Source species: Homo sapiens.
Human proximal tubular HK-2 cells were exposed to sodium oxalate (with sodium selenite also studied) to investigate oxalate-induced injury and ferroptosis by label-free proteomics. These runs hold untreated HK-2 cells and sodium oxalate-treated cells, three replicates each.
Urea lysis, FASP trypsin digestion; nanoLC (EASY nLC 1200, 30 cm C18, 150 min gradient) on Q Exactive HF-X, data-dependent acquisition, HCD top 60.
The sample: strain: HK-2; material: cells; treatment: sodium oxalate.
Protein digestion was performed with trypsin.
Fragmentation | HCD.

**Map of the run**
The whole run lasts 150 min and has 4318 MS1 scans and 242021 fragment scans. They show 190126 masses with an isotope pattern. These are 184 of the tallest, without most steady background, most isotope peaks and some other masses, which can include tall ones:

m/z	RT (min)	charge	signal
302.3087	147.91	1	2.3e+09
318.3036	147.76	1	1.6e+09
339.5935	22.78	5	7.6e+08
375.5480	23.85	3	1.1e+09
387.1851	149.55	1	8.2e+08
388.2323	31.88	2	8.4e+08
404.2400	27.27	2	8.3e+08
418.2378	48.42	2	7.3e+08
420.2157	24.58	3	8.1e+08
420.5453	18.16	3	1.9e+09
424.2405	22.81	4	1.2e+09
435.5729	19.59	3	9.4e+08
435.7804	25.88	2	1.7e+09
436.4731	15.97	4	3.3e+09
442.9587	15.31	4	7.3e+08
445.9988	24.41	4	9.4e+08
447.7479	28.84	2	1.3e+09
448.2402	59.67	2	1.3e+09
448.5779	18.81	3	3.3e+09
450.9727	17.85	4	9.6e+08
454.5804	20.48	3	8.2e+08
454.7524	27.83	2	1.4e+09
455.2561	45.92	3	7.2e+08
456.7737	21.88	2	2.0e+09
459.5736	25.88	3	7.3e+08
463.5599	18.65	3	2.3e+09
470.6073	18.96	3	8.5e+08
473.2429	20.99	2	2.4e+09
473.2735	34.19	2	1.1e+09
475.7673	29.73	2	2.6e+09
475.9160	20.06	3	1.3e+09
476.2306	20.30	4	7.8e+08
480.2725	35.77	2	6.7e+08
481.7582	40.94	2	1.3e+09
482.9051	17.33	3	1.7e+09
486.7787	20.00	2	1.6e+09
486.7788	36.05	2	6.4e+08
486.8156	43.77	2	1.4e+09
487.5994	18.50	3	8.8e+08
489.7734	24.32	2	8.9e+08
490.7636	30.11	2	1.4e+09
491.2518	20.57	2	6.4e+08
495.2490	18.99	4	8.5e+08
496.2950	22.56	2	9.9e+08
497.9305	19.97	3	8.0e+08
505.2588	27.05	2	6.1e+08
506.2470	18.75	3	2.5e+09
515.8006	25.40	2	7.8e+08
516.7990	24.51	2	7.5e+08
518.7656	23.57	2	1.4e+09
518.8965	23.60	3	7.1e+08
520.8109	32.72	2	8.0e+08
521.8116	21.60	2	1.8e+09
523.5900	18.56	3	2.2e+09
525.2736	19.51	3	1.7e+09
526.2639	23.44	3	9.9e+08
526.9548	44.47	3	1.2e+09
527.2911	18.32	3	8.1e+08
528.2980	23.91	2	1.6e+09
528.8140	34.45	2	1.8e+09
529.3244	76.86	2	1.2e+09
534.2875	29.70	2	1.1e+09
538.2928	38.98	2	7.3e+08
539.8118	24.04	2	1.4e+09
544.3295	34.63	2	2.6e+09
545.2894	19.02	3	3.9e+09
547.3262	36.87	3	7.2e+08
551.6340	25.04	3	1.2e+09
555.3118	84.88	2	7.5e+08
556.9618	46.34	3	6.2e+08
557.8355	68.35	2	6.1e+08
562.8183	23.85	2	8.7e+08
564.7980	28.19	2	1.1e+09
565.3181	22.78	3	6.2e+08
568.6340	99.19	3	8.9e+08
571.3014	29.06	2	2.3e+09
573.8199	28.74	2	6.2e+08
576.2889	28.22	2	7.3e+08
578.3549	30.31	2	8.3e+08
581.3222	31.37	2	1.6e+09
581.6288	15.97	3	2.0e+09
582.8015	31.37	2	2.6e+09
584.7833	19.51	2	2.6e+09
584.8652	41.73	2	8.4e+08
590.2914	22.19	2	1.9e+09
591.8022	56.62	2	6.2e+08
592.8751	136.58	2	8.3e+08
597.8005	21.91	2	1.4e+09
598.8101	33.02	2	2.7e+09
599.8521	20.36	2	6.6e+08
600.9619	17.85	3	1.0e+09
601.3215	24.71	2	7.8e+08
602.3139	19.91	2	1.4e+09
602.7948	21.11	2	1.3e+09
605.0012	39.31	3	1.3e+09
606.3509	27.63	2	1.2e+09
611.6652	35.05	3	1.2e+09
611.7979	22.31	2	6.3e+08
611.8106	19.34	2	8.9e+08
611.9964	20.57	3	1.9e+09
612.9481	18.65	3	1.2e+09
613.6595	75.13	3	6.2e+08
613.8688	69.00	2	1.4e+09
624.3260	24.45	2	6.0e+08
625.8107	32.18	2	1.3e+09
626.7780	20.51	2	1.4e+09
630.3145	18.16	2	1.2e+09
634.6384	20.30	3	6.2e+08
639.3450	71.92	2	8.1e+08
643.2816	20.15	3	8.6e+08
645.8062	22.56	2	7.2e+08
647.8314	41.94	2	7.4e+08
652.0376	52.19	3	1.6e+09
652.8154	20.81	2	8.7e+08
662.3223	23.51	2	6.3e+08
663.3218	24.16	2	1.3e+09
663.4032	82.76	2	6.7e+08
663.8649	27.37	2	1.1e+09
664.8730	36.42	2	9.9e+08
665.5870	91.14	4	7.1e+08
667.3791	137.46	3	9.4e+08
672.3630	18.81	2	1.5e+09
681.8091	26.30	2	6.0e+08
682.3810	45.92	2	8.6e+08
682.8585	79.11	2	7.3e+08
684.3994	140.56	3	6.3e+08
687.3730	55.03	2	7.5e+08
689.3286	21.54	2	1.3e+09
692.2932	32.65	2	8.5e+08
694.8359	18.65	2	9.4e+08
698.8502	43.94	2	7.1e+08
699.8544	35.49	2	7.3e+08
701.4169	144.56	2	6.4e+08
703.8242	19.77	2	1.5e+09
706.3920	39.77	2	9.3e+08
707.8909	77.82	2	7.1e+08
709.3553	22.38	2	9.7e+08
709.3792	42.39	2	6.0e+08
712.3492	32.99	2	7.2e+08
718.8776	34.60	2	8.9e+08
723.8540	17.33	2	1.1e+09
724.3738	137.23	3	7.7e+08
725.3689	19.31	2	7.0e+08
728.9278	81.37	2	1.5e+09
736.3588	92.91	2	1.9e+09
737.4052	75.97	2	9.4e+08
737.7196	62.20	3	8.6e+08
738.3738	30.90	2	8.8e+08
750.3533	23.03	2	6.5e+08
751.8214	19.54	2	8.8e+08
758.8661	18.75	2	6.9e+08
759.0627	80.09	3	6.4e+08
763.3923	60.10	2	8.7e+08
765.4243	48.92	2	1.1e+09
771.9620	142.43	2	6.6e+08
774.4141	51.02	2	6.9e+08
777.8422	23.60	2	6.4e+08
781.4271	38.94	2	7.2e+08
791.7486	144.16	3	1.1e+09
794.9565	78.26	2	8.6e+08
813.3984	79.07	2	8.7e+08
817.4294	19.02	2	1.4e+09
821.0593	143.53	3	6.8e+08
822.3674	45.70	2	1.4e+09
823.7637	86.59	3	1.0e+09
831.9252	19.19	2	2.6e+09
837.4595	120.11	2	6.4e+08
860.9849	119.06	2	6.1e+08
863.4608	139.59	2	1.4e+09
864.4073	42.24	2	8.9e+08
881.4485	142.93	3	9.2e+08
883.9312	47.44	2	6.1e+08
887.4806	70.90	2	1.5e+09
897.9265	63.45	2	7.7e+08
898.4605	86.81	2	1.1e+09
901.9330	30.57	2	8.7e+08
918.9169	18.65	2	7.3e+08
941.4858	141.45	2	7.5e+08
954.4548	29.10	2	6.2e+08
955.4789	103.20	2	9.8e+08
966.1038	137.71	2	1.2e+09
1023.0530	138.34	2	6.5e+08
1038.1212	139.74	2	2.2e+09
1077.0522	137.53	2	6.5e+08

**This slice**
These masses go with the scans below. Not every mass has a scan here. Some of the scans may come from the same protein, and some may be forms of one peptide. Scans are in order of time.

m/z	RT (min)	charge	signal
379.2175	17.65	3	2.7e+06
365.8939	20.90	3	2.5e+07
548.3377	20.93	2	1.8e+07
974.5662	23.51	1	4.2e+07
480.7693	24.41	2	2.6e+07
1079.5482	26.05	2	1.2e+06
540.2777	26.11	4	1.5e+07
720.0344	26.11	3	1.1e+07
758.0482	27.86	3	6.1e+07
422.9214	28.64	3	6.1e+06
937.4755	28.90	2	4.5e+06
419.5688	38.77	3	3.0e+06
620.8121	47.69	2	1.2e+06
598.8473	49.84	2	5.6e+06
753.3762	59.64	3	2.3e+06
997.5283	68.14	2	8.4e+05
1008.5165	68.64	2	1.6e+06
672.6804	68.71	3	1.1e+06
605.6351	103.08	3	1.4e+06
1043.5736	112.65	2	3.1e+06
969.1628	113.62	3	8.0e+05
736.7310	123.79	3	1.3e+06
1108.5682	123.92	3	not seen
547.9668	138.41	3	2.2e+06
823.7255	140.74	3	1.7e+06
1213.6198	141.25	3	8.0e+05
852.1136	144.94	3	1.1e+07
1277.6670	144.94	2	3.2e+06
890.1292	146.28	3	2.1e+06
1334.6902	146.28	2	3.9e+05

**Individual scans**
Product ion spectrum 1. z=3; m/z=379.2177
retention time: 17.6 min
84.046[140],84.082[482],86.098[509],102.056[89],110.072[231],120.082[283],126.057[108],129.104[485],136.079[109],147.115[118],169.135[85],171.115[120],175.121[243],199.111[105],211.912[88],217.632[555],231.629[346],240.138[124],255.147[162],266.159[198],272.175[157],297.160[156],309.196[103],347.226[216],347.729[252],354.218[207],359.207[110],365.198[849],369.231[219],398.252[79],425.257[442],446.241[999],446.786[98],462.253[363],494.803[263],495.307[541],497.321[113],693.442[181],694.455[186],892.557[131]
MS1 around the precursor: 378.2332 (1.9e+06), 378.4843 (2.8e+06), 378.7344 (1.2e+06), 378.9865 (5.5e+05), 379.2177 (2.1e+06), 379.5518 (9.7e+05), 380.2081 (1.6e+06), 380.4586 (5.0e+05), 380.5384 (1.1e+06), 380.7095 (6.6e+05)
Proposed peptide: EPRPPISSPR (moderate)
From: Rab11 family-interacting protein 1 (RAB11FIP1, Q6WKZ4), if the peptide is right
Interpreted peaks: 84.05 = Imm-E-H2O, 86.10 = Imm-L/I, 102.06 = a1, 175.12 = y1, 199.11 = a2, 231.63 = b4-H2O^2, 255.15 = y2-NH3, 272.18 = y2, 359.21 = y3, 365.20 = b3-H2O, 446.24 = y4, 462.25 = b4-H2O

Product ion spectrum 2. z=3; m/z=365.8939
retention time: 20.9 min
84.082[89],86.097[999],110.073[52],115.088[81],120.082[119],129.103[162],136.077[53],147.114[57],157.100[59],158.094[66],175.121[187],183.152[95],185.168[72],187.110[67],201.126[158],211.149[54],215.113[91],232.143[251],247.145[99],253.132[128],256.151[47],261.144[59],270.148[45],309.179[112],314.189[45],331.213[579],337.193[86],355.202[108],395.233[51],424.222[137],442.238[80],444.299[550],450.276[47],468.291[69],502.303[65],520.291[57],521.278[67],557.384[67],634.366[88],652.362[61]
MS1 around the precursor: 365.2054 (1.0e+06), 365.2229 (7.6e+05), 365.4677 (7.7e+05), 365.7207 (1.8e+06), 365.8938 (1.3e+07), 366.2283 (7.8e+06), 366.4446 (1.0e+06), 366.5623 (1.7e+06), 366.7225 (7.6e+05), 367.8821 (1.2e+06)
Proposed peptide: EKPSPLLVGR (very strong)
From: Ras GTPase-activating protein-binding protein 1 (G3BP1, Q13283) (or a close relative)
Interpreted peaks: 84.08 = Imm-K-NH3, 86.10 = Imm-L/I, 129.10 = internal VG-CO, 157.10 = internal VG, 158.09 = y1-NH3, 175.12 = y1, 183.15 = internal PL-CO, 211.15 = internal PL, 232.14 = y2, 261.14 = b5-H2O^2, 270.15 = b5^2, 314.19 = y3-NH3, 331.21 = y3, 337.19 = b3-H2O, 355.20 = b3, 395.23 = internal PSPL, 424.22 = b4-H2O, 442.24 = b4, 444.30 = y4, 521.28 = b5-H2O, 557.38 = y5, 634.37 = b6-H2O

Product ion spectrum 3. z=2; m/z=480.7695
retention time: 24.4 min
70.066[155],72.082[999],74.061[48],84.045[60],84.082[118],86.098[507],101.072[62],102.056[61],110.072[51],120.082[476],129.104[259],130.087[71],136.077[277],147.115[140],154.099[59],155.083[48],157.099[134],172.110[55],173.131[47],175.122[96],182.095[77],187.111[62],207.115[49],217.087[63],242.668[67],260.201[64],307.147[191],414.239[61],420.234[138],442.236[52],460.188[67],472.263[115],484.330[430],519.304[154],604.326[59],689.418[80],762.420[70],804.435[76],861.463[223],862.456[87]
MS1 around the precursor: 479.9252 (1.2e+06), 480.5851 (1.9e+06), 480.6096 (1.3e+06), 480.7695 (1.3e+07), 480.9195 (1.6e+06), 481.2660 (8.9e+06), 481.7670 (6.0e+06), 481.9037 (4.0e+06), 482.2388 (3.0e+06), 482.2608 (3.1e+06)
Proposed peptide: VGDGIVLC[Carbamidomethyl]K (very strong)
From: Plastin-3 (PLS3, P13797) (or a close relative)
Interpreted peaks: 72.08 = Imm-V, 84.08 = Imm-K-NH3, 86.10 = Imm-L/I, 129.10 = a2, 130.09 = y1-NH3, 147.12 = y1, 157.10 = b2, 307.15 = y2, 414.24 = a5, 420.23 = y3, 442.24 = b5, 519.30 = y4, 689.42 = y6, 804.44 = y7, 861.46 = y8

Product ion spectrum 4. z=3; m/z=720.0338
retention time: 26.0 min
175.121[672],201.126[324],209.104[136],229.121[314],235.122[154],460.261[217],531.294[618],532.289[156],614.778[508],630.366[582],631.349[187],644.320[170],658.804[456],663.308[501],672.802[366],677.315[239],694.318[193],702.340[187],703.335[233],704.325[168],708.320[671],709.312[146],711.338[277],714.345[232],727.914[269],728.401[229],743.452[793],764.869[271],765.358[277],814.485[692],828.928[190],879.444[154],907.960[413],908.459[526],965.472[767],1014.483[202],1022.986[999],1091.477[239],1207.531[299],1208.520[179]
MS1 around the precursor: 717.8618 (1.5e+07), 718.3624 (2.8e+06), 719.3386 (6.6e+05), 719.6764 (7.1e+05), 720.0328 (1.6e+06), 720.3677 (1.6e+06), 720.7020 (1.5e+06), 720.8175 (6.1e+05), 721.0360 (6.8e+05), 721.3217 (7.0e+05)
Proposed peptide: IDDGTSDRPYSHALVAGIDR (very strong)
From: Large ribosomal subunit protein eL27 (RPL27, P61353)
Interpreted peaks: 175.12 = y1, 201.13 = a2, 209.10 = internal HA, 229.12 = b2, 460.26 = y4, 531.29 = y5, 630.37 = y6, 672.80 = b12^2, 708.32 = b13^2, 714.35 = p-NH3^3, 727.91 = y13^2, 743.45 = y7, 764.87 = b14^2, 814.49 = y8, 828.93 = y15^2, 879.44 = y16^2, 907.96 = y17^2, 908.46 = y17^2 M+1, 965.47 = y18^2, 1014.48 = y19-NH3^2, 1022.99 = y19^2, 1207.53 = b11

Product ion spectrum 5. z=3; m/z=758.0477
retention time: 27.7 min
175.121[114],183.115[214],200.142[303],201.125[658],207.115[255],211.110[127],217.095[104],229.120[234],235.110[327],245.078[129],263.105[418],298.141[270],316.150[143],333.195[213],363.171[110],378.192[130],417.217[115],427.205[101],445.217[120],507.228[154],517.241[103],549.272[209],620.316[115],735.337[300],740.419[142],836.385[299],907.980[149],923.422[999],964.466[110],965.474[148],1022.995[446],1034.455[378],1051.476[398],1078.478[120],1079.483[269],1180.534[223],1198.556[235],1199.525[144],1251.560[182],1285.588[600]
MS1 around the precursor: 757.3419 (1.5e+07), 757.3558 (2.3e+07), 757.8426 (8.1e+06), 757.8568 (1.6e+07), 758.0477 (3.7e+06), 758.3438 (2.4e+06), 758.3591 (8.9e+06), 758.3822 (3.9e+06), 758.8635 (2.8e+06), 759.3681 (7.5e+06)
Compared with scan 4, this peptide measures about 114.04 Da heavier. The peaks in common include that scan's y1, y18^2 and y19^2.
Proposed peptide: NIDDGTSDRPYSHALVAGIDR (weak)
From: Large ribosomal subunit protein eL27 (RPL27, P61353), if the peptide is right
Interpreted peaks: 175.12 = y1, 200.14 = a2, 211.11 = b2-NH3, 965.47 = y18^2, 1023.00 = y19^2

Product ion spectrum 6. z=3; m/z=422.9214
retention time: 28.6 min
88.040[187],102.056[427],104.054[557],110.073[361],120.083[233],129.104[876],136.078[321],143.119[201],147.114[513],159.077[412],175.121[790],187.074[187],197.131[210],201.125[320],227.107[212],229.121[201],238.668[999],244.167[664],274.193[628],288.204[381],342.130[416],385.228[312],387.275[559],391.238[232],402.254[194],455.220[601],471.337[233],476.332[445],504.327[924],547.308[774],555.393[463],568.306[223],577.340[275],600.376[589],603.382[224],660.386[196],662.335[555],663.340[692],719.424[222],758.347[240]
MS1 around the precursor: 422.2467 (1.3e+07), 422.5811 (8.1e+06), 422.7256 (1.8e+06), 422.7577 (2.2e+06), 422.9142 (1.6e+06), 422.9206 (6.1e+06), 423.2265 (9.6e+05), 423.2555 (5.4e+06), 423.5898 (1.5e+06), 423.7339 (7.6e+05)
Proposed peptide: LPEDLVEVKPK (very strong)
From: Plastin-3 (PLS3, P13797)
Interpreted peaks: 88.04 = Imm-D, 102.06 = Imm-E, 129.10 = y1-H2O, 147.11 = y1, 244.17 = y2, 385.23 = y10^3, 455.22 = b4, 471.34 = y4, 568.31 = b5, 577.34 = y10^2, 600.38 = y5

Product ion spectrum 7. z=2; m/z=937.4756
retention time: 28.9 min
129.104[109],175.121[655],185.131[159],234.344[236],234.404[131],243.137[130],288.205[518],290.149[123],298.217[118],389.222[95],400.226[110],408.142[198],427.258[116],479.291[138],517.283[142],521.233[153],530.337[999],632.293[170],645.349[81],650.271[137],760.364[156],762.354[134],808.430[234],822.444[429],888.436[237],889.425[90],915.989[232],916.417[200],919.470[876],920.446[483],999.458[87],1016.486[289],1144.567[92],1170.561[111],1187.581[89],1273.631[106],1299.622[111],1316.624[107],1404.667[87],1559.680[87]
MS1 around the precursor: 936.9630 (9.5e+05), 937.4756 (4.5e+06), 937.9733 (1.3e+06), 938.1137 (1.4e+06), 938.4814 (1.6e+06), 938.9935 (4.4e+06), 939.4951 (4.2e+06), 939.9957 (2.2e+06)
Proposed peptide: ALIEMEK[Carbamyl]QQQDQVDR (strong)
From: Non-POU domain-containing octamer-binding protein (NONO, Q15233)
Interpreted peaks: 175.12 = y1, 185.13 = b2, 290.15 = y2, 298.22 = b3, 389.22 = y3, 427.26 = b4, 517.28 = y4, 632.29 = y5, 760.36 = y6, 888.44 = y7, 999.46 = y8-NH3, 1016.49 = y8, 1170.56 = y9-NH3, 1187.58 = y9, 1299.62 = y10-NH3, 1316.62 = y10, 1559.68 = y12-NH3

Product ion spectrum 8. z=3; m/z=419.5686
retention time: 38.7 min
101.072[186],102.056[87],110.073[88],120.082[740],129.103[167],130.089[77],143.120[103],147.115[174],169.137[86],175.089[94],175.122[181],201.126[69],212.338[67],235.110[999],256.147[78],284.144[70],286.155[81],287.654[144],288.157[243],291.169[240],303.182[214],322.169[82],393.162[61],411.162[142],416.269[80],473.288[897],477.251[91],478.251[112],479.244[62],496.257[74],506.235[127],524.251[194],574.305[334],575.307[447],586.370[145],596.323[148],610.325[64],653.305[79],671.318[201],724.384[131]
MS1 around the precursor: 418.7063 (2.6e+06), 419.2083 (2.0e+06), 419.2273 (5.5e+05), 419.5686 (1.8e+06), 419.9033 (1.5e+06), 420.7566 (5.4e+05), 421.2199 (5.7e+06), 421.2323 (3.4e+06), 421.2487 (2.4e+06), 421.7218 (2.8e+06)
Proposed peptide: ESHGIFLGLQR (very strong)
From: Nuclear pore complex protein Nup85 (NUP85, Q9BW27)
Interpreted peaks: 101.07 = Imm-Q, 102.06 = a1, 110.07 = Imm-H, 120.08 = Imm-F, 175.12 = y1, 286.16 = y2-NH3, 303.18 = y2, 393.16 = b4-H2O, 411.16 = b4, 416.27 = y3, 473.29 = y4, 496.26 = a5, 506.24 = b5-H2O, 524.25 = b5, 586.37 = y5, 653.31 = b6-H2O, 671.32 = b6

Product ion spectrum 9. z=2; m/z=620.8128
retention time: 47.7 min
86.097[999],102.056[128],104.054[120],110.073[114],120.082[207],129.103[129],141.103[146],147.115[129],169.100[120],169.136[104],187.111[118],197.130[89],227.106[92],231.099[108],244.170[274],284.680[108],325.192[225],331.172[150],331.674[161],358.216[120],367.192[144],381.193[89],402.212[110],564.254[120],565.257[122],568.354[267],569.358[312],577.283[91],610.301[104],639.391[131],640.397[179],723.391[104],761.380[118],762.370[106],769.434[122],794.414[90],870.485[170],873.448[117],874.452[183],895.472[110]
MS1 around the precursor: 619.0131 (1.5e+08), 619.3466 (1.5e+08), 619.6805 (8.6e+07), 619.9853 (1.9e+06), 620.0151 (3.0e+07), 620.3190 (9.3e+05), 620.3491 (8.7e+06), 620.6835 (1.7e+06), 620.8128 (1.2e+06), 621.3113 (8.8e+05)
Proposed peptide: DVMTALSQGYR (moderate)
From: Tyrosine-protein kinase Lyn (LYN, P07948), if the peptide is right
Interpreted peaks: 86.10 = Imm-L/I, 104.05 = Imm-M, 187.11 = a2, 610.30 = y5, 723.39 = y6, 794.41 = y7, 895.47 = y8

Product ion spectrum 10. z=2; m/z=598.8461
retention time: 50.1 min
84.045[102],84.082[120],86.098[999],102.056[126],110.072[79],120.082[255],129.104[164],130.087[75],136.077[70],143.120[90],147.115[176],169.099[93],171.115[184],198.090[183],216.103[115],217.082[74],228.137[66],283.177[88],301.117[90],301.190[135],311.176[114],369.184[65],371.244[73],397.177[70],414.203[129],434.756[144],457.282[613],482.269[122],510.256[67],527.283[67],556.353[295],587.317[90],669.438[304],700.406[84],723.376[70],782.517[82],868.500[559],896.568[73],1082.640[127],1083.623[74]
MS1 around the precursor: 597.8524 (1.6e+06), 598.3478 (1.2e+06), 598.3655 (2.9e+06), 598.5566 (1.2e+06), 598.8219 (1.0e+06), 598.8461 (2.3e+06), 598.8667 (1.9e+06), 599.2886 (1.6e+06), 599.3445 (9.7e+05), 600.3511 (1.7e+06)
Proposed peptide: GTGLPAITDVPR (strong)
From: Runt-related transcription factor 2 (RUNX2, Q13950)
Interpreted peaks: 86.10 = Imm-L/I, 198.09 = b3-H2O, 216.10 = b3, 311.18 = b4-H2O, 371.24 = y3, 434.76 = y8^2, 587.32 = y5, 700.41 = y6, 868.50 = y8

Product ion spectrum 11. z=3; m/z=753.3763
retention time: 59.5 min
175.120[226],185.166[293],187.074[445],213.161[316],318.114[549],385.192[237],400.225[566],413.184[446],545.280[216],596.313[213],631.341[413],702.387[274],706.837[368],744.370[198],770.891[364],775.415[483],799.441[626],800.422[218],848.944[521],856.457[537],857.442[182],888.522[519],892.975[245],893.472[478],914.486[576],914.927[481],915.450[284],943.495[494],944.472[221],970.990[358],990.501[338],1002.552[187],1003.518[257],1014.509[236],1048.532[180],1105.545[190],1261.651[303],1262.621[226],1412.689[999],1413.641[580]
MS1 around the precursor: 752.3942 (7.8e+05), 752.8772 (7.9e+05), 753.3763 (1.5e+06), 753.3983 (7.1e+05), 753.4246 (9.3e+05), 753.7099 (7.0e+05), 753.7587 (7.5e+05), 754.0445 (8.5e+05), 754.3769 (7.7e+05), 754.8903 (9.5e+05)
Proposed peptide: EGMLMGVKPGEDASGPAEDLVR (very strong)
From: Rab11 family-interacting protein 1 (RAB11FIP1, Q6WKZ4)
Interpreted peaks: 175.12 = y1, 185.17 = internal LV-CO, 187.07 = b2, 213.16 = internal LV, 318.11 = b3, 400.23 = y7^2, 413.18 = b4-H2O, 631.34 = y5, 702.39 = y6, 706.84 = y14^2, 770.89 = y15^2, 799.44 = y7, 848.94 = y17^2, 856.46 = y8, 943.50 = y9, 970.99 = y19^2, 1014.51 = y10, 1412.69 = y14

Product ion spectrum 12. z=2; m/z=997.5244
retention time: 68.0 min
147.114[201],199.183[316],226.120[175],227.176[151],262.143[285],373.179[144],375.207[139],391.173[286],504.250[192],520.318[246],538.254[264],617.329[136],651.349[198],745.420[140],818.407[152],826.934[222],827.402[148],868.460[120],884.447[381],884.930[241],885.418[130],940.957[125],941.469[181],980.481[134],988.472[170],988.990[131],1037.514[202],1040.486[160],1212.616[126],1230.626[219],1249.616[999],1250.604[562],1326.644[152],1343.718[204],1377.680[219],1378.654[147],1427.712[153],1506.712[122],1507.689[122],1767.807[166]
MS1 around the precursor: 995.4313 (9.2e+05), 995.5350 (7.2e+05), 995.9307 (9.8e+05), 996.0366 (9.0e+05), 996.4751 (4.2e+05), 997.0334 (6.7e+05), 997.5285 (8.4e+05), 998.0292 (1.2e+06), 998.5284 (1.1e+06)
Proposed peptide: LLDPQTN[Deamidated]TEIANYPIYK (very weak); LLDPQTNTEIAN[Deamidated]YPIYK (very weak)
Localization is not certain.
From: Rab GTPase-activating protein 1 (RABGAP1, Q9Y3P9), if the peptide is right
Interpreted peaks, taking the likeliest candidate: 147.11 = y1, 199.18 = a2, 227.18 = b2, 520.32 = y4, 818.41 = y14-NH3^2, 868.46 = y7, 884.45 = b8, 940.96 = y16^2, 988.99 = p-NH3^2, 1326.64 = y11, 1427.71 = y12

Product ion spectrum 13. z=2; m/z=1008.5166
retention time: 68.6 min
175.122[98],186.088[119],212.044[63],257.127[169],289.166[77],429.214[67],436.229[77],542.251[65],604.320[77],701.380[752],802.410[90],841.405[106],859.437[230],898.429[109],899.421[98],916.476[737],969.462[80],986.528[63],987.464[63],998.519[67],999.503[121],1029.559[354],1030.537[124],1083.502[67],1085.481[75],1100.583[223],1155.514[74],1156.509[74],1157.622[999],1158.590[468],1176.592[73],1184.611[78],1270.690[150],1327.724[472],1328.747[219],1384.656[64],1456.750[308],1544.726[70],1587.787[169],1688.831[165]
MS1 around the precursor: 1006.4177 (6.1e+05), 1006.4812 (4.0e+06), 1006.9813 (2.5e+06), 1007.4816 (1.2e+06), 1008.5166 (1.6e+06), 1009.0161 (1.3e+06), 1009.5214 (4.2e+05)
Proposed peptide: GQAATMEGIGAIGGTPPAFNR (very strong)
From: Non-POU domain-containing octamer-binding protein (NONO, Q15233)
Interpreted peaks: 175.12 = y1, 186.09 = b2, 257.13 = b3, 289.17 = y2, 429.21 = b5, 436.23 = y3, 542.25 = b6-H2O, 604.32 = y5, 701.38 = y6, 802.41 = y7, 841.41 = b9-H2O, 859.44 = y8, 898.43 = b10-H2O, 899.42 = y9-NH3, 916.48 = y9, 969.46 = b11-H2O, 987.46 = b11, 999.50 = p-H2O^2, 1029.56 = y10, 1083.50 = b12-NH3, 1100.58 = y11, 1157.62 = y12, 1270.69 = y13, 1327.72 = y14, 1456.75 = y15, 1587.79 = y16, 1688.83 = y17

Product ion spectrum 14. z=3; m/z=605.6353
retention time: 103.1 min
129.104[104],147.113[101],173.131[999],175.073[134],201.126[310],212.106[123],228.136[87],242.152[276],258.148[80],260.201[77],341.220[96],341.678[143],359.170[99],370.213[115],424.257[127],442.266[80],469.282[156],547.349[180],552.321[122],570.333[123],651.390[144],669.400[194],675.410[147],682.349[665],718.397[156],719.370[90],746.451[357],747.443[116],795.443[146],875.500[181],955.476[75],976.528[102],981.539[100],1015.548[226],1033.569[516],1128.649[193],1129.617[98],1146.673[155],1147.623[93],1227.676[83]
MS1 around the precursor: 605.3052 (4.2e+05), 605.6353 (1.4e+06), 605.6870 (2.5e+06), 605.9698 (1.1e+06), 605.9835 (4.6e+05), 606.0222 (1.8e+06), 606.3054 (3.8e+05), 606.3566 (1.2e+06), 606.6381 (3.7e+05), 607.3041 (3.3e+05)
Proposed peptide: DSPNFLC[Carbamidomethyl]SVLPSHWR (very weak)
From: Runt-related transcription factor 2 (RUNX2, Q13950) (or a close relative), if the peptide is right
Interpreted peaks: 175.07 = a2, 341.68 = y5^2, 682.35 = y5, 981.54 = y8

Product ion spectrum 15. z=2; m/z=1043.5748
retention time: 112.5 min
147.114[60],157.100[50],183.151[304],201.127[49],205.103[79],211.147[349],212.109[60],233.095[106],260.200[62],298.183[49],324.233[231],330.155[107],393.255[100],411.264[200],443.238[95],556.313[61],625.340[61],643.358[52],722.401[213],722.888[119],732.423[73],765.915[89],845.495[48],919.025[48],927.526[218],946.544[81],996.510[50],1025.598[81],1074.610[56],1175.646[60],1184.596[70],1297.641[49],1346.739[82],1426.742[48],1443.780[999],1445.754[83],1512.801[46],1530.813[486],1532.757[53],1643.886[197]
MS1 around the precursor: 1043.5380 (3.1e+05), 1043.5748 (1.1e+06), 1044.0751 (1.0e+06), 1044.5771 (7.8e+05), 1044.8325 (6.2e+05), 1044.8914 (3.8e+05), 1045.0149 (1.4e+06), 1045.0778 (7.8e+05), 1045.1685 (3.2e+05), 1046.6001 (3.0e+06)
Proposed peptide: TMPILSPGNTQTLTELELK (very strong)
From: Nuclear pore complex protein Nup85 (NUP85, Q9BW27)
Interpreted peaks: 147.11 = y1, 183.15 = internal PI-CO, 201.13 = internal LS, 205.10 = a2, 211.15 = internal PI, 233.10 = b2, 260.20 = y2, 324.23 = internal PIL, 330.16 = b3, 411.26 = internal PILS, 443.24 = b4, 556.31 = b5, 625.34 = b6-H2O, 643.36 = b6, 722.40 = y13^2, 732.42 = y6, 765.92 = y14^2, 845.50 = y7, 919.03 = y17-NH3^2, 927.53 = y17^2, 946.54 = y8, 1074.61 = y9, 1175.65 = y10, 1346.74 = y12, 1426.74 = y13-NH3, 1443.78 = y13, 1512.80 = y14-H2O, 1530.81 = y14, 1643.89 = y15

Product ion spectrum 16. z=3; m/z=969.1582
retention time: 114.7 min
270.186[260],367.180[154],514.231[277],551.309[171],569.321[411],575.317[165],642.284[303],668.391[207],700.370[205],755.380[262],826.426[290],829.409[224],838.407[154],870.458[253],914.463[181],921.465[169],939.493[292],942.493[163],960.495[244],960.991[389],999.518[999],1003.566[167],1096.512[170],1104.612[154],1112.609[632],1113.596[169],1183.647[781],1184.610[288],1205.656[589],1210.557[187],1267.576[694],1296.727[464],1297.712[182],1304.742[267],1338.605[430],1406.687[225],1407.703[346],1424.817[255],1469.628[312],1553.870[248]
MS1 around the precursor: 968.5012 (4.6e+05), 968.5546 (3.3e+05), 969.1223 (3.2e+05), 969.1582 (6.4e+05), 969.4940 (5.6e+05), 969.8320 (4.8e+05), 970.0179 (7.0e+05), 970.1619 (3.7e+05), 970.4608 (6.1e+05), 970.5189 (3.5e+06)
Proposed peptide: VVALGDVPDGTLVTVMAGNDENYSAELR (weak); VVALGEVPDGTVVTVMAGNDENYSAELR (very weak)
More than one peptide fits the precursor and some of the fragments.
Interpreted peaks, taking the likeliest candidate: 270.19 = b3, 575.32 = y5, 1096.51 = y9, 1210.56 = y10, 1267.58 = y11, 1338.61 = y12, 1469.63 = y13

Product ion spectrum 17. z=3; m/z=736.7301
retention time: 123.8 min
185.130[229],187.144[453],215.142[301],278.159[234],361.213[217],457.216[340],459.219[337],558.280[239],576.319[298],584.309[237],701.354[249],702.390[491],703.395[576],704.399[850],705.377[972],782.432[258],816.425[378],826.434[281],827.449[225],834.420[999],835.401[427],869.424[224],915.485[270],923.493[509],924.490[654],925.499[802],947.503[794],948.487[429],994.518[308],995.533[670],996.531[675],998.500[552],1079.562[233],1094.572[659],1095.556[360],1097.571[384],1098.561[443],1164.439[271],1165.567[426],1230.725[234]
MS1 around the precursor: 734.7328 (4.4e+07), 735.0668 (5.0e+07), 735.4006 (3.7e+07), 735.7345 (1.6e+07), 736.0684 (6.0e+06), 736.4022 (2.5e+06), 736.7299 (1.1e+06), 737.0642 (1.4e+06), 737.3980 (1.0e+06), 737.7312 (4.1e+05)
Proposed peptide: TLKPGTMSVQAFLEEANLMK (strong)
From: Tyrosine-protein kinase Lyn (LYN, P07948)
Interpreted peaks: 187.14 = a2, 215.14 = b2, 278.16 = y2, 576.32 = y5, 705.38 = y6, 816.43 = b8, 834.42 = y7, 915.49 = b9, 947.50 = y8, 1094.57 = y9, 1097.57 = b11-NH3

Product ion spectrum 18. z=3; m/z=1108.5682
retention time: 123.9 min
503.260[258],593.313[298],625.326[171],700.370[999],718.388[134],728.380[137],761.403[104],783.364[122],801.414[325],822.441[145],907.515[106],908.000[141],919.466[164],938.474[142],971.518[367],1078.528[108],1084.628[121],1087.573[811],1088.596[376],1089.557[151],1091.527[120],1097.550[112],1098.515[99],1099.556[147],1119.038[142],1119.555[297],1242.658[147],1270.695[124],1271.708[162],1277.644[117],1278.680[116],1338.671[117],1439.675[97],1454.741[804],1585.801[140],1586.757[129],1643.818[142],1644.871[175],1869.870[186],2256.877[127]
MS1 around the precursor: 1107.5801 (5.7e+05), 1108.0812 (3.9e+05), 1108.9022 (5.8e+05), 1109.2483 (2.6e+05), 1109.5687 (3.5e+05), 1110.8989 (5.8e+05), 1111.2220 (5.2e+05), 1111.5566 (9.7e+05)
Proposed peptide: MPPAPVPAGTPAPPGPATMMPDGTLGLTPPTTER (strong)
From: Non-POU domain-containing octamer-binding protein (NONO, Q15233)
Interpreted peaks: 593.31 = b6, 700.37 = y6, 761.40 = b8, 801.41 = y7, 919.47 = b10, 971.52 = y9, 1087.57 = b12, 1119.04 = y22^2, 1242.66 = y12, 1338.67 = b15, 1454.74 = y14, 1585.80 = y15, 1869.87 = b20

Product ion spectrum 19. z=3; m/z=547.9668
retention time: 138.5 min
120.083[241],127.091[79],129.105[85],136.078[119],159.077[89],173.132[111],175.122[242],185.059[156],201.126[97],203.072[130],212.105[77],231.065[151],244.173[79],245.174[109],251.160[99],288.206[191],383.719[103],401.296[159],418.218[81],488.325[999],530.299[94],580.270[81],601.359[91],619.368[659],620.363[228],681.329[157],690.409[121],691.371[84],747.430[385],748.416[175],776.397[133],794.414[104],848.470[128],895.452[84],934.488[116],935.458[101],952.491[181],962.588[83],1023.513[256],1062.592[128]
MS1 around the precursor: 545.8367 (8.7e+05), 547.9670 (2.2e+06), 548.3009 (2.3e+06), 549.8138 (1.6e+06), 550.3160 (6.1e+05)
Proposed peptide: DDVLHTLTGAMSLLR (very strong)
From: Afadin (AFDN, P55196)
Interpreted peaks: 159.08 = internal TG, 173.13 = internal SL-CO, 175.12 = y1, 201.13 = internal SL, 203.07 = a2, 231.07 = b2, 288.21 = y2, 401.30 = y3, 488.33 = y4, 580.27 = b5, 601.36 = y5-H2O, 619.37 = y5, 681.33 = b6, 690.41 = y6, 747.43 = y7, 776.40 = b7-H2O, 794.41 = b7, 848.47 = y8, 895.45 = b8, 934.49 = b9-H2O, 952.49 = b9, 1023.51 = b10, 1062.59 = y10

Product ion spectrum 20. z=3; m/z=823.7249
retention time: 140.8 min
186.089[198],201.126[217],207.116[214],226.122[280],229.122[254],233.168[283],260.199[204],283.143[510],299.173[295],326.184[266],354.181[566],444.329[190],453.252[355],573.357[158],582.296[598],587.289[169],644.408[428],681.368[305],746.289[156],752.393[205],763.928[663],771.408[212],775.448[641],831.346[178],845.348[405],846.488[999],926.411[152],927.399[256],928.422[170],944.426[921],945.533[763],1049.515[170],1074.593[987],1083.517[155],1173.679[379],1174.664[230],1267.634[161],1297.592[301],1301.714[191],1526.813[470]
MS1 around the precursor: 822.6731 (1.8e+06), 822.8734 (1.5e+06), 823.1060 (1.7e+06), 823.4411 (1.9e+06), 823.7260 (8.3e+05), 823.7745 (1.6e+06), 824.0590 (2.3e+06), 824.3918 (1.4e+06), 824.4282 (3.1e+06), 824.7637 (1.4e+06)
Proposed peptide: FLLDC[Carbamidomethyl]GWDEHFSMDIIDSLR (weak)
From: Cleavage and polyadenylation specificity factor subunit 2 (CPSF2, Q9P2I0), if the peptide is right
Interpreted peaks: 233.17 = a2, 1049.52 = y9

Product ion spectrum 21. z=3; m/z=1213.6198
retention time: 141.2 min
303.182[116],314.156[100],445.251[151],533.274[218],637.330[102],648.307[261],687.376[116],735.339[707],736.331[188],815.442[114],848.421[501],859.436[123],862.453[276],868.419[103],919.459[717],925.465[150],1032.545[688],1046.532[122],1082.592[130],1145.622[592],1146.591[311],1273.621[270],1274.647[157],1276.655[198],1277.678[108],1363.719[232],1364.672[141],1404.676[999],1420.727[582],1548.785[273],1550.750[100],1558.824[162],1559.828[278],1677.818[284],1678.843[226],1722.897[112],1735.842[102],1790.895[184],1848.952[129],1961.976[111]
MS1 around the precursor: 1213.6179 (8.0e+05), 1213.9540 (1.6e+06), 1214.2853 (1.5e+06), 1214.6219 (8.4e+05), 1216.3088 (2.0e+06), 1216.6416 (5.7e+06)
Proposed peptide: SAAHPGLVEPADGAMPSFLLEQGSMILALSDTEQR (very strong)
From: Mitochondrial potassium channel (CCDC51, Q96ER9)
Interpreted peaks: 303.18 = y2, 445.25 = internal PSFL, 533.27 = y4, 648.31 = y5, 687.38 = internal PSFLLE, 735.34 = y6, 848.42 = y7, 862.45 = b9, 868.42 = b18^2, 919.46 = y8, 1032.55 = y9, 1145.62 = y10, 1273.62 = b14, 1276.66 = y11, 1363.72 = y12, 1404.68 = b15, 1420.73 = y13, 1548.79 = y14, 1677.82 = y15, 1735.84 = b18, 1790.90 = y16, 1961.98 = b20

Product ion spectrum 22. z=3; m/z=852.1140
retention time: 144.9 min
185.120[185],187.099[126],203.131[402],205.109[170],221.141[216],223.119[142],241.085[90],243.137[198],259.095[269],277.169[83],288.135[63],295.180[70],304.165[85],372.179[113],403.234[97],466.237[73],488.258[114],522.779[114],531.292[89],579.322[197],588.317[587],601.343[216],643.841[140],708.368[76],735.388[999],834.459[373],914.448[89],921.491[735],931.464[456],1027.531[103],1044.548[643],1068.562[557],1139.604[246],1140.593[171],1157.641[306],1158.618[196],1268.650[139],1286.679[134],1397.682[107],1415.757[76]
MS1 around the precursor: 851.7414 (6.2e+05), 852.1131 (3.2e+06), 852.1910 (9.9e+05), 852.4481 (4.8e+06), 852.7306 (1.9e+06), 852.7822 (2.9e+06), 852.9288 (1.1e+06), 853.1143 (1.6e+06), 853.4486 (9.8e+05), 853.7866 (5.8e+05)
Proposed peptide: LPQYVSNELLEEAFSVFGQVER (very strong)
From: Non-POU domain-containing octamer-binding protein (NONO, Q15233)
Interpreted peaks: 241.09 = internal EE-H2O, 243.14 = internal EL, 259.10 = internal EE, 304.17 = y2, 372.18 = internal LEE, 403.23 = y3, 488.26 = internal PQYV, 531.29 = y4, 588.32 = y5, 601.34 = b5, 735.39 = y6, 834.46 = y7, 921.49 = y8, 931.46 = b8, 1027.53 = b9-NH3, 1044.55 = b9, 1068.56 = y9, 1139.60 = y10, 1157.64 = b10, 1268.65 = y11, 1286.68 = b11, 1397.68 = y12

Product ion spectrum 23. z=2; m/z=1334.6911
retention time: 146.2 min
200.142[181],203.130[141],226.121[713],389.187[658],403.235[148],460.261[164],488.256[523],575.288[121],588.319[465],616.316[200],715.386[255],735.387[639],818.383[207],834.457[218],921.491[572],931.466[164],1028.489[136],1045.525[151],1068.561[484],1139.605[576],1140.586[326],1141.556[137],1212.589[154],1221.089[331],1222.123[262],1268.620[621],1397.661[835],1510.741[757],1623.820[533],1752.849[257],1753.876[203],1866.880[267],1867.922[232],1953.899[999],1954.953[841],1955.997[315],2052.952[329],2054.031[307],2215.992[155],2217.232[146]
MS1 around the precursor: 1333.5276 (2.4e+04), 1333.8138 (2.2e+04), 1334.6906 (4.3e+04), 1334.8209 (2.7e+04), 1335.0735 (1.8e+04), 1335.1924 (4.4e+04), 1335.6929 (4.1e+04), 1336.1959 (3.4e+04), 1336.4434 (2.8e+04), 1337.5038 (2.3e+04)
Relative to scan 22, this peptide measures about 114.05 Da heavier. Recurring here: that scan's y3, y5, y6, y7, y8, y9 and y10. Moved by the same mass: scan 22's b5 to 715.39 (b6 here), b8 to 1045.53 (b9 here).
Proposed peptide: NLPQYVSNELLEEAFSVFGQVER (very strong)
From: Non-POU domain-containing octamer-binding protein (NONO, Q15233)
Interpreted peaks: 200.14 = a2, 226.12 = internal PQ, 389.19 = internal PQY, 403.24 = y3, 488.26 = internal PQYV, 575.29 = internal PQYVS, 588.32 = y5, 616.32 = b5, 715.39 = b6, 735.39 = y6, 834.46 = y7, 921.49 = y8, 1028.49 = b9-NH3, 1045.53 = b9, 1068.56 = y9, 1139.61 = y10, 1140.59 = b10-H2O, 1141.56 = b10-NH3, 1212.59 = y21-NH3^2

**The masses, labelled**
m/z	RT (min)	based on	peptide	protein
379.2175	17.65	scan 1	EPRPPISSPR (uncertain)	RAB11FIP1, if the peptide is right
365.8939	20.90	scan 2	EKPSPLLVGR	G3BP1 (or a close relative)
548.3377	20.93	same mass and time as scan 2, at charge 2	EKPSPLLVGR	G3BP1 (or a close relative)
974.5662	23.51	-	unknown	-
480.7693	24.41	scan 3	VGDGIVLC[Carbamidomethyl]K	PLS3 (or a close relative)
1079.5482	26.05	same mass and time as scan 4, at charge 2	IDDGTSDRPYSHALVAGIDR	RPL27
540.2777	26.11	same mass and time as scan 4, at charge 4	IDDGTSDRPYSHALVAGIDR	RPL27
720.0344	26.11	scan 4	IDDGTSDRPYSHALVAGIDR	RPL27
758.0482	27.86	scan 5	NIDDGTSDRPYSHALVAGIDR (uncertain)	RPL27, if the peptide is right
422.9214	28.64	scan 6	LPEDLVEVKPK	PLS3
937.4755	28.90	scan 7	ALIEMEK[Carbamyl]QQQDQVDR	NONO
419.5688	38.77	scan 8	ESHGIFLGLQR	NUP85
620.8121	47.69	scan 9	DVMTALSQGYR (uncertain)	LYN, if the peptide is right
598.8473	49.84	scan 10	GTGLPAITDVPR	RUNX2
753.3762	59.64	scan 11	EGMLMGVKPGEDASGPAEDLVR	RAB11FIP1
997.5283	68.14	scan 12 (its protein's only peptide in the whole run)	LLDPQTN[Deamidated]TEIANYPIYK (only a guess)	RABGAP1, if the peptide is right (rests on one peptide)
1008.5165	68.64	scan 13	GQAATMEGIGAIGGTPPAFNR	NONO
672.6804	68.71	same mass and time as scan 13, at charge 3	GQAATMEGIGAIGGTPPAFNR	NONO
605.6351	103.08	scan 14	DSPNFLC[Carbamidomethyl]SVLPSHWR (only a guess)	RUNX2 (or a close relative), if the peptide is right
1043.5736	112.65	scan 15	TMPILSPGNTQTLTELELK	NUP85
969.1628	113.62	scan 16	VVALGDVPDGTLVTVMAGNDENYSAELR (uncertain)	-
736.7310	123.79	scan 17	TLKPGTMSVQAFLEEANLMK	LYN
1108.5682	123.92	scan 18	MPPAPVPAGTPAPPGPATMMPDGTLGLTPPTTER	NONO
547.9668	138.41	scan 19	DDVLHTLTGAMSLLR	AFDN
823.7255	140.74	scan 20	FLLDC[Carbamidomethyl]GWDEHFSMDIIDSLR (uncertain)	CPSF2, if the peptide is right
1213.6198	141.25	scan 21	SAAHPGLVEPADGAMPSFLLEQGSMILALSDTEQR	CCDC51
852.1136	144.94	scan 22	LPQYVSNELLEEAFSVFGQVER	NONO
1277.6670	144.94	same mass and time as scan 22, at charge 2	LPQYVSNELLEEAFSVFGQVER	NONO
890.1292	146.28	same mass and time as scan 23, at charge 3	NLPQYVSNELLEEAFSVFGQVER	NONO
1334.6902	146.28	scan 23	NLPQYVSNELLEEAFSVFGQVER	NONO

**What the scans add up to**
- Scans 3 and 6: 2 peptides of Plastin-3 (PLS3, P13797). These scans cover residues 160-168 and 603-613 of its 630 residues. 1 of the peptides could also come from a close relative.
- Scans 7, 13, 18, 22 and 23: 5 peptides of Non-POU domain-containing octamer-binding protein (NONO, Q15233). These scans cover residues 154-176, 273-287, 401-434 and 436-456 of its 471 residues.
- Scans 8 and 15: 2 peptides of Nuclear pore complex protein Nup85 (NUP85, Q9BW27). These scans cover residues 74-84 and 239-257 of its 656 residues.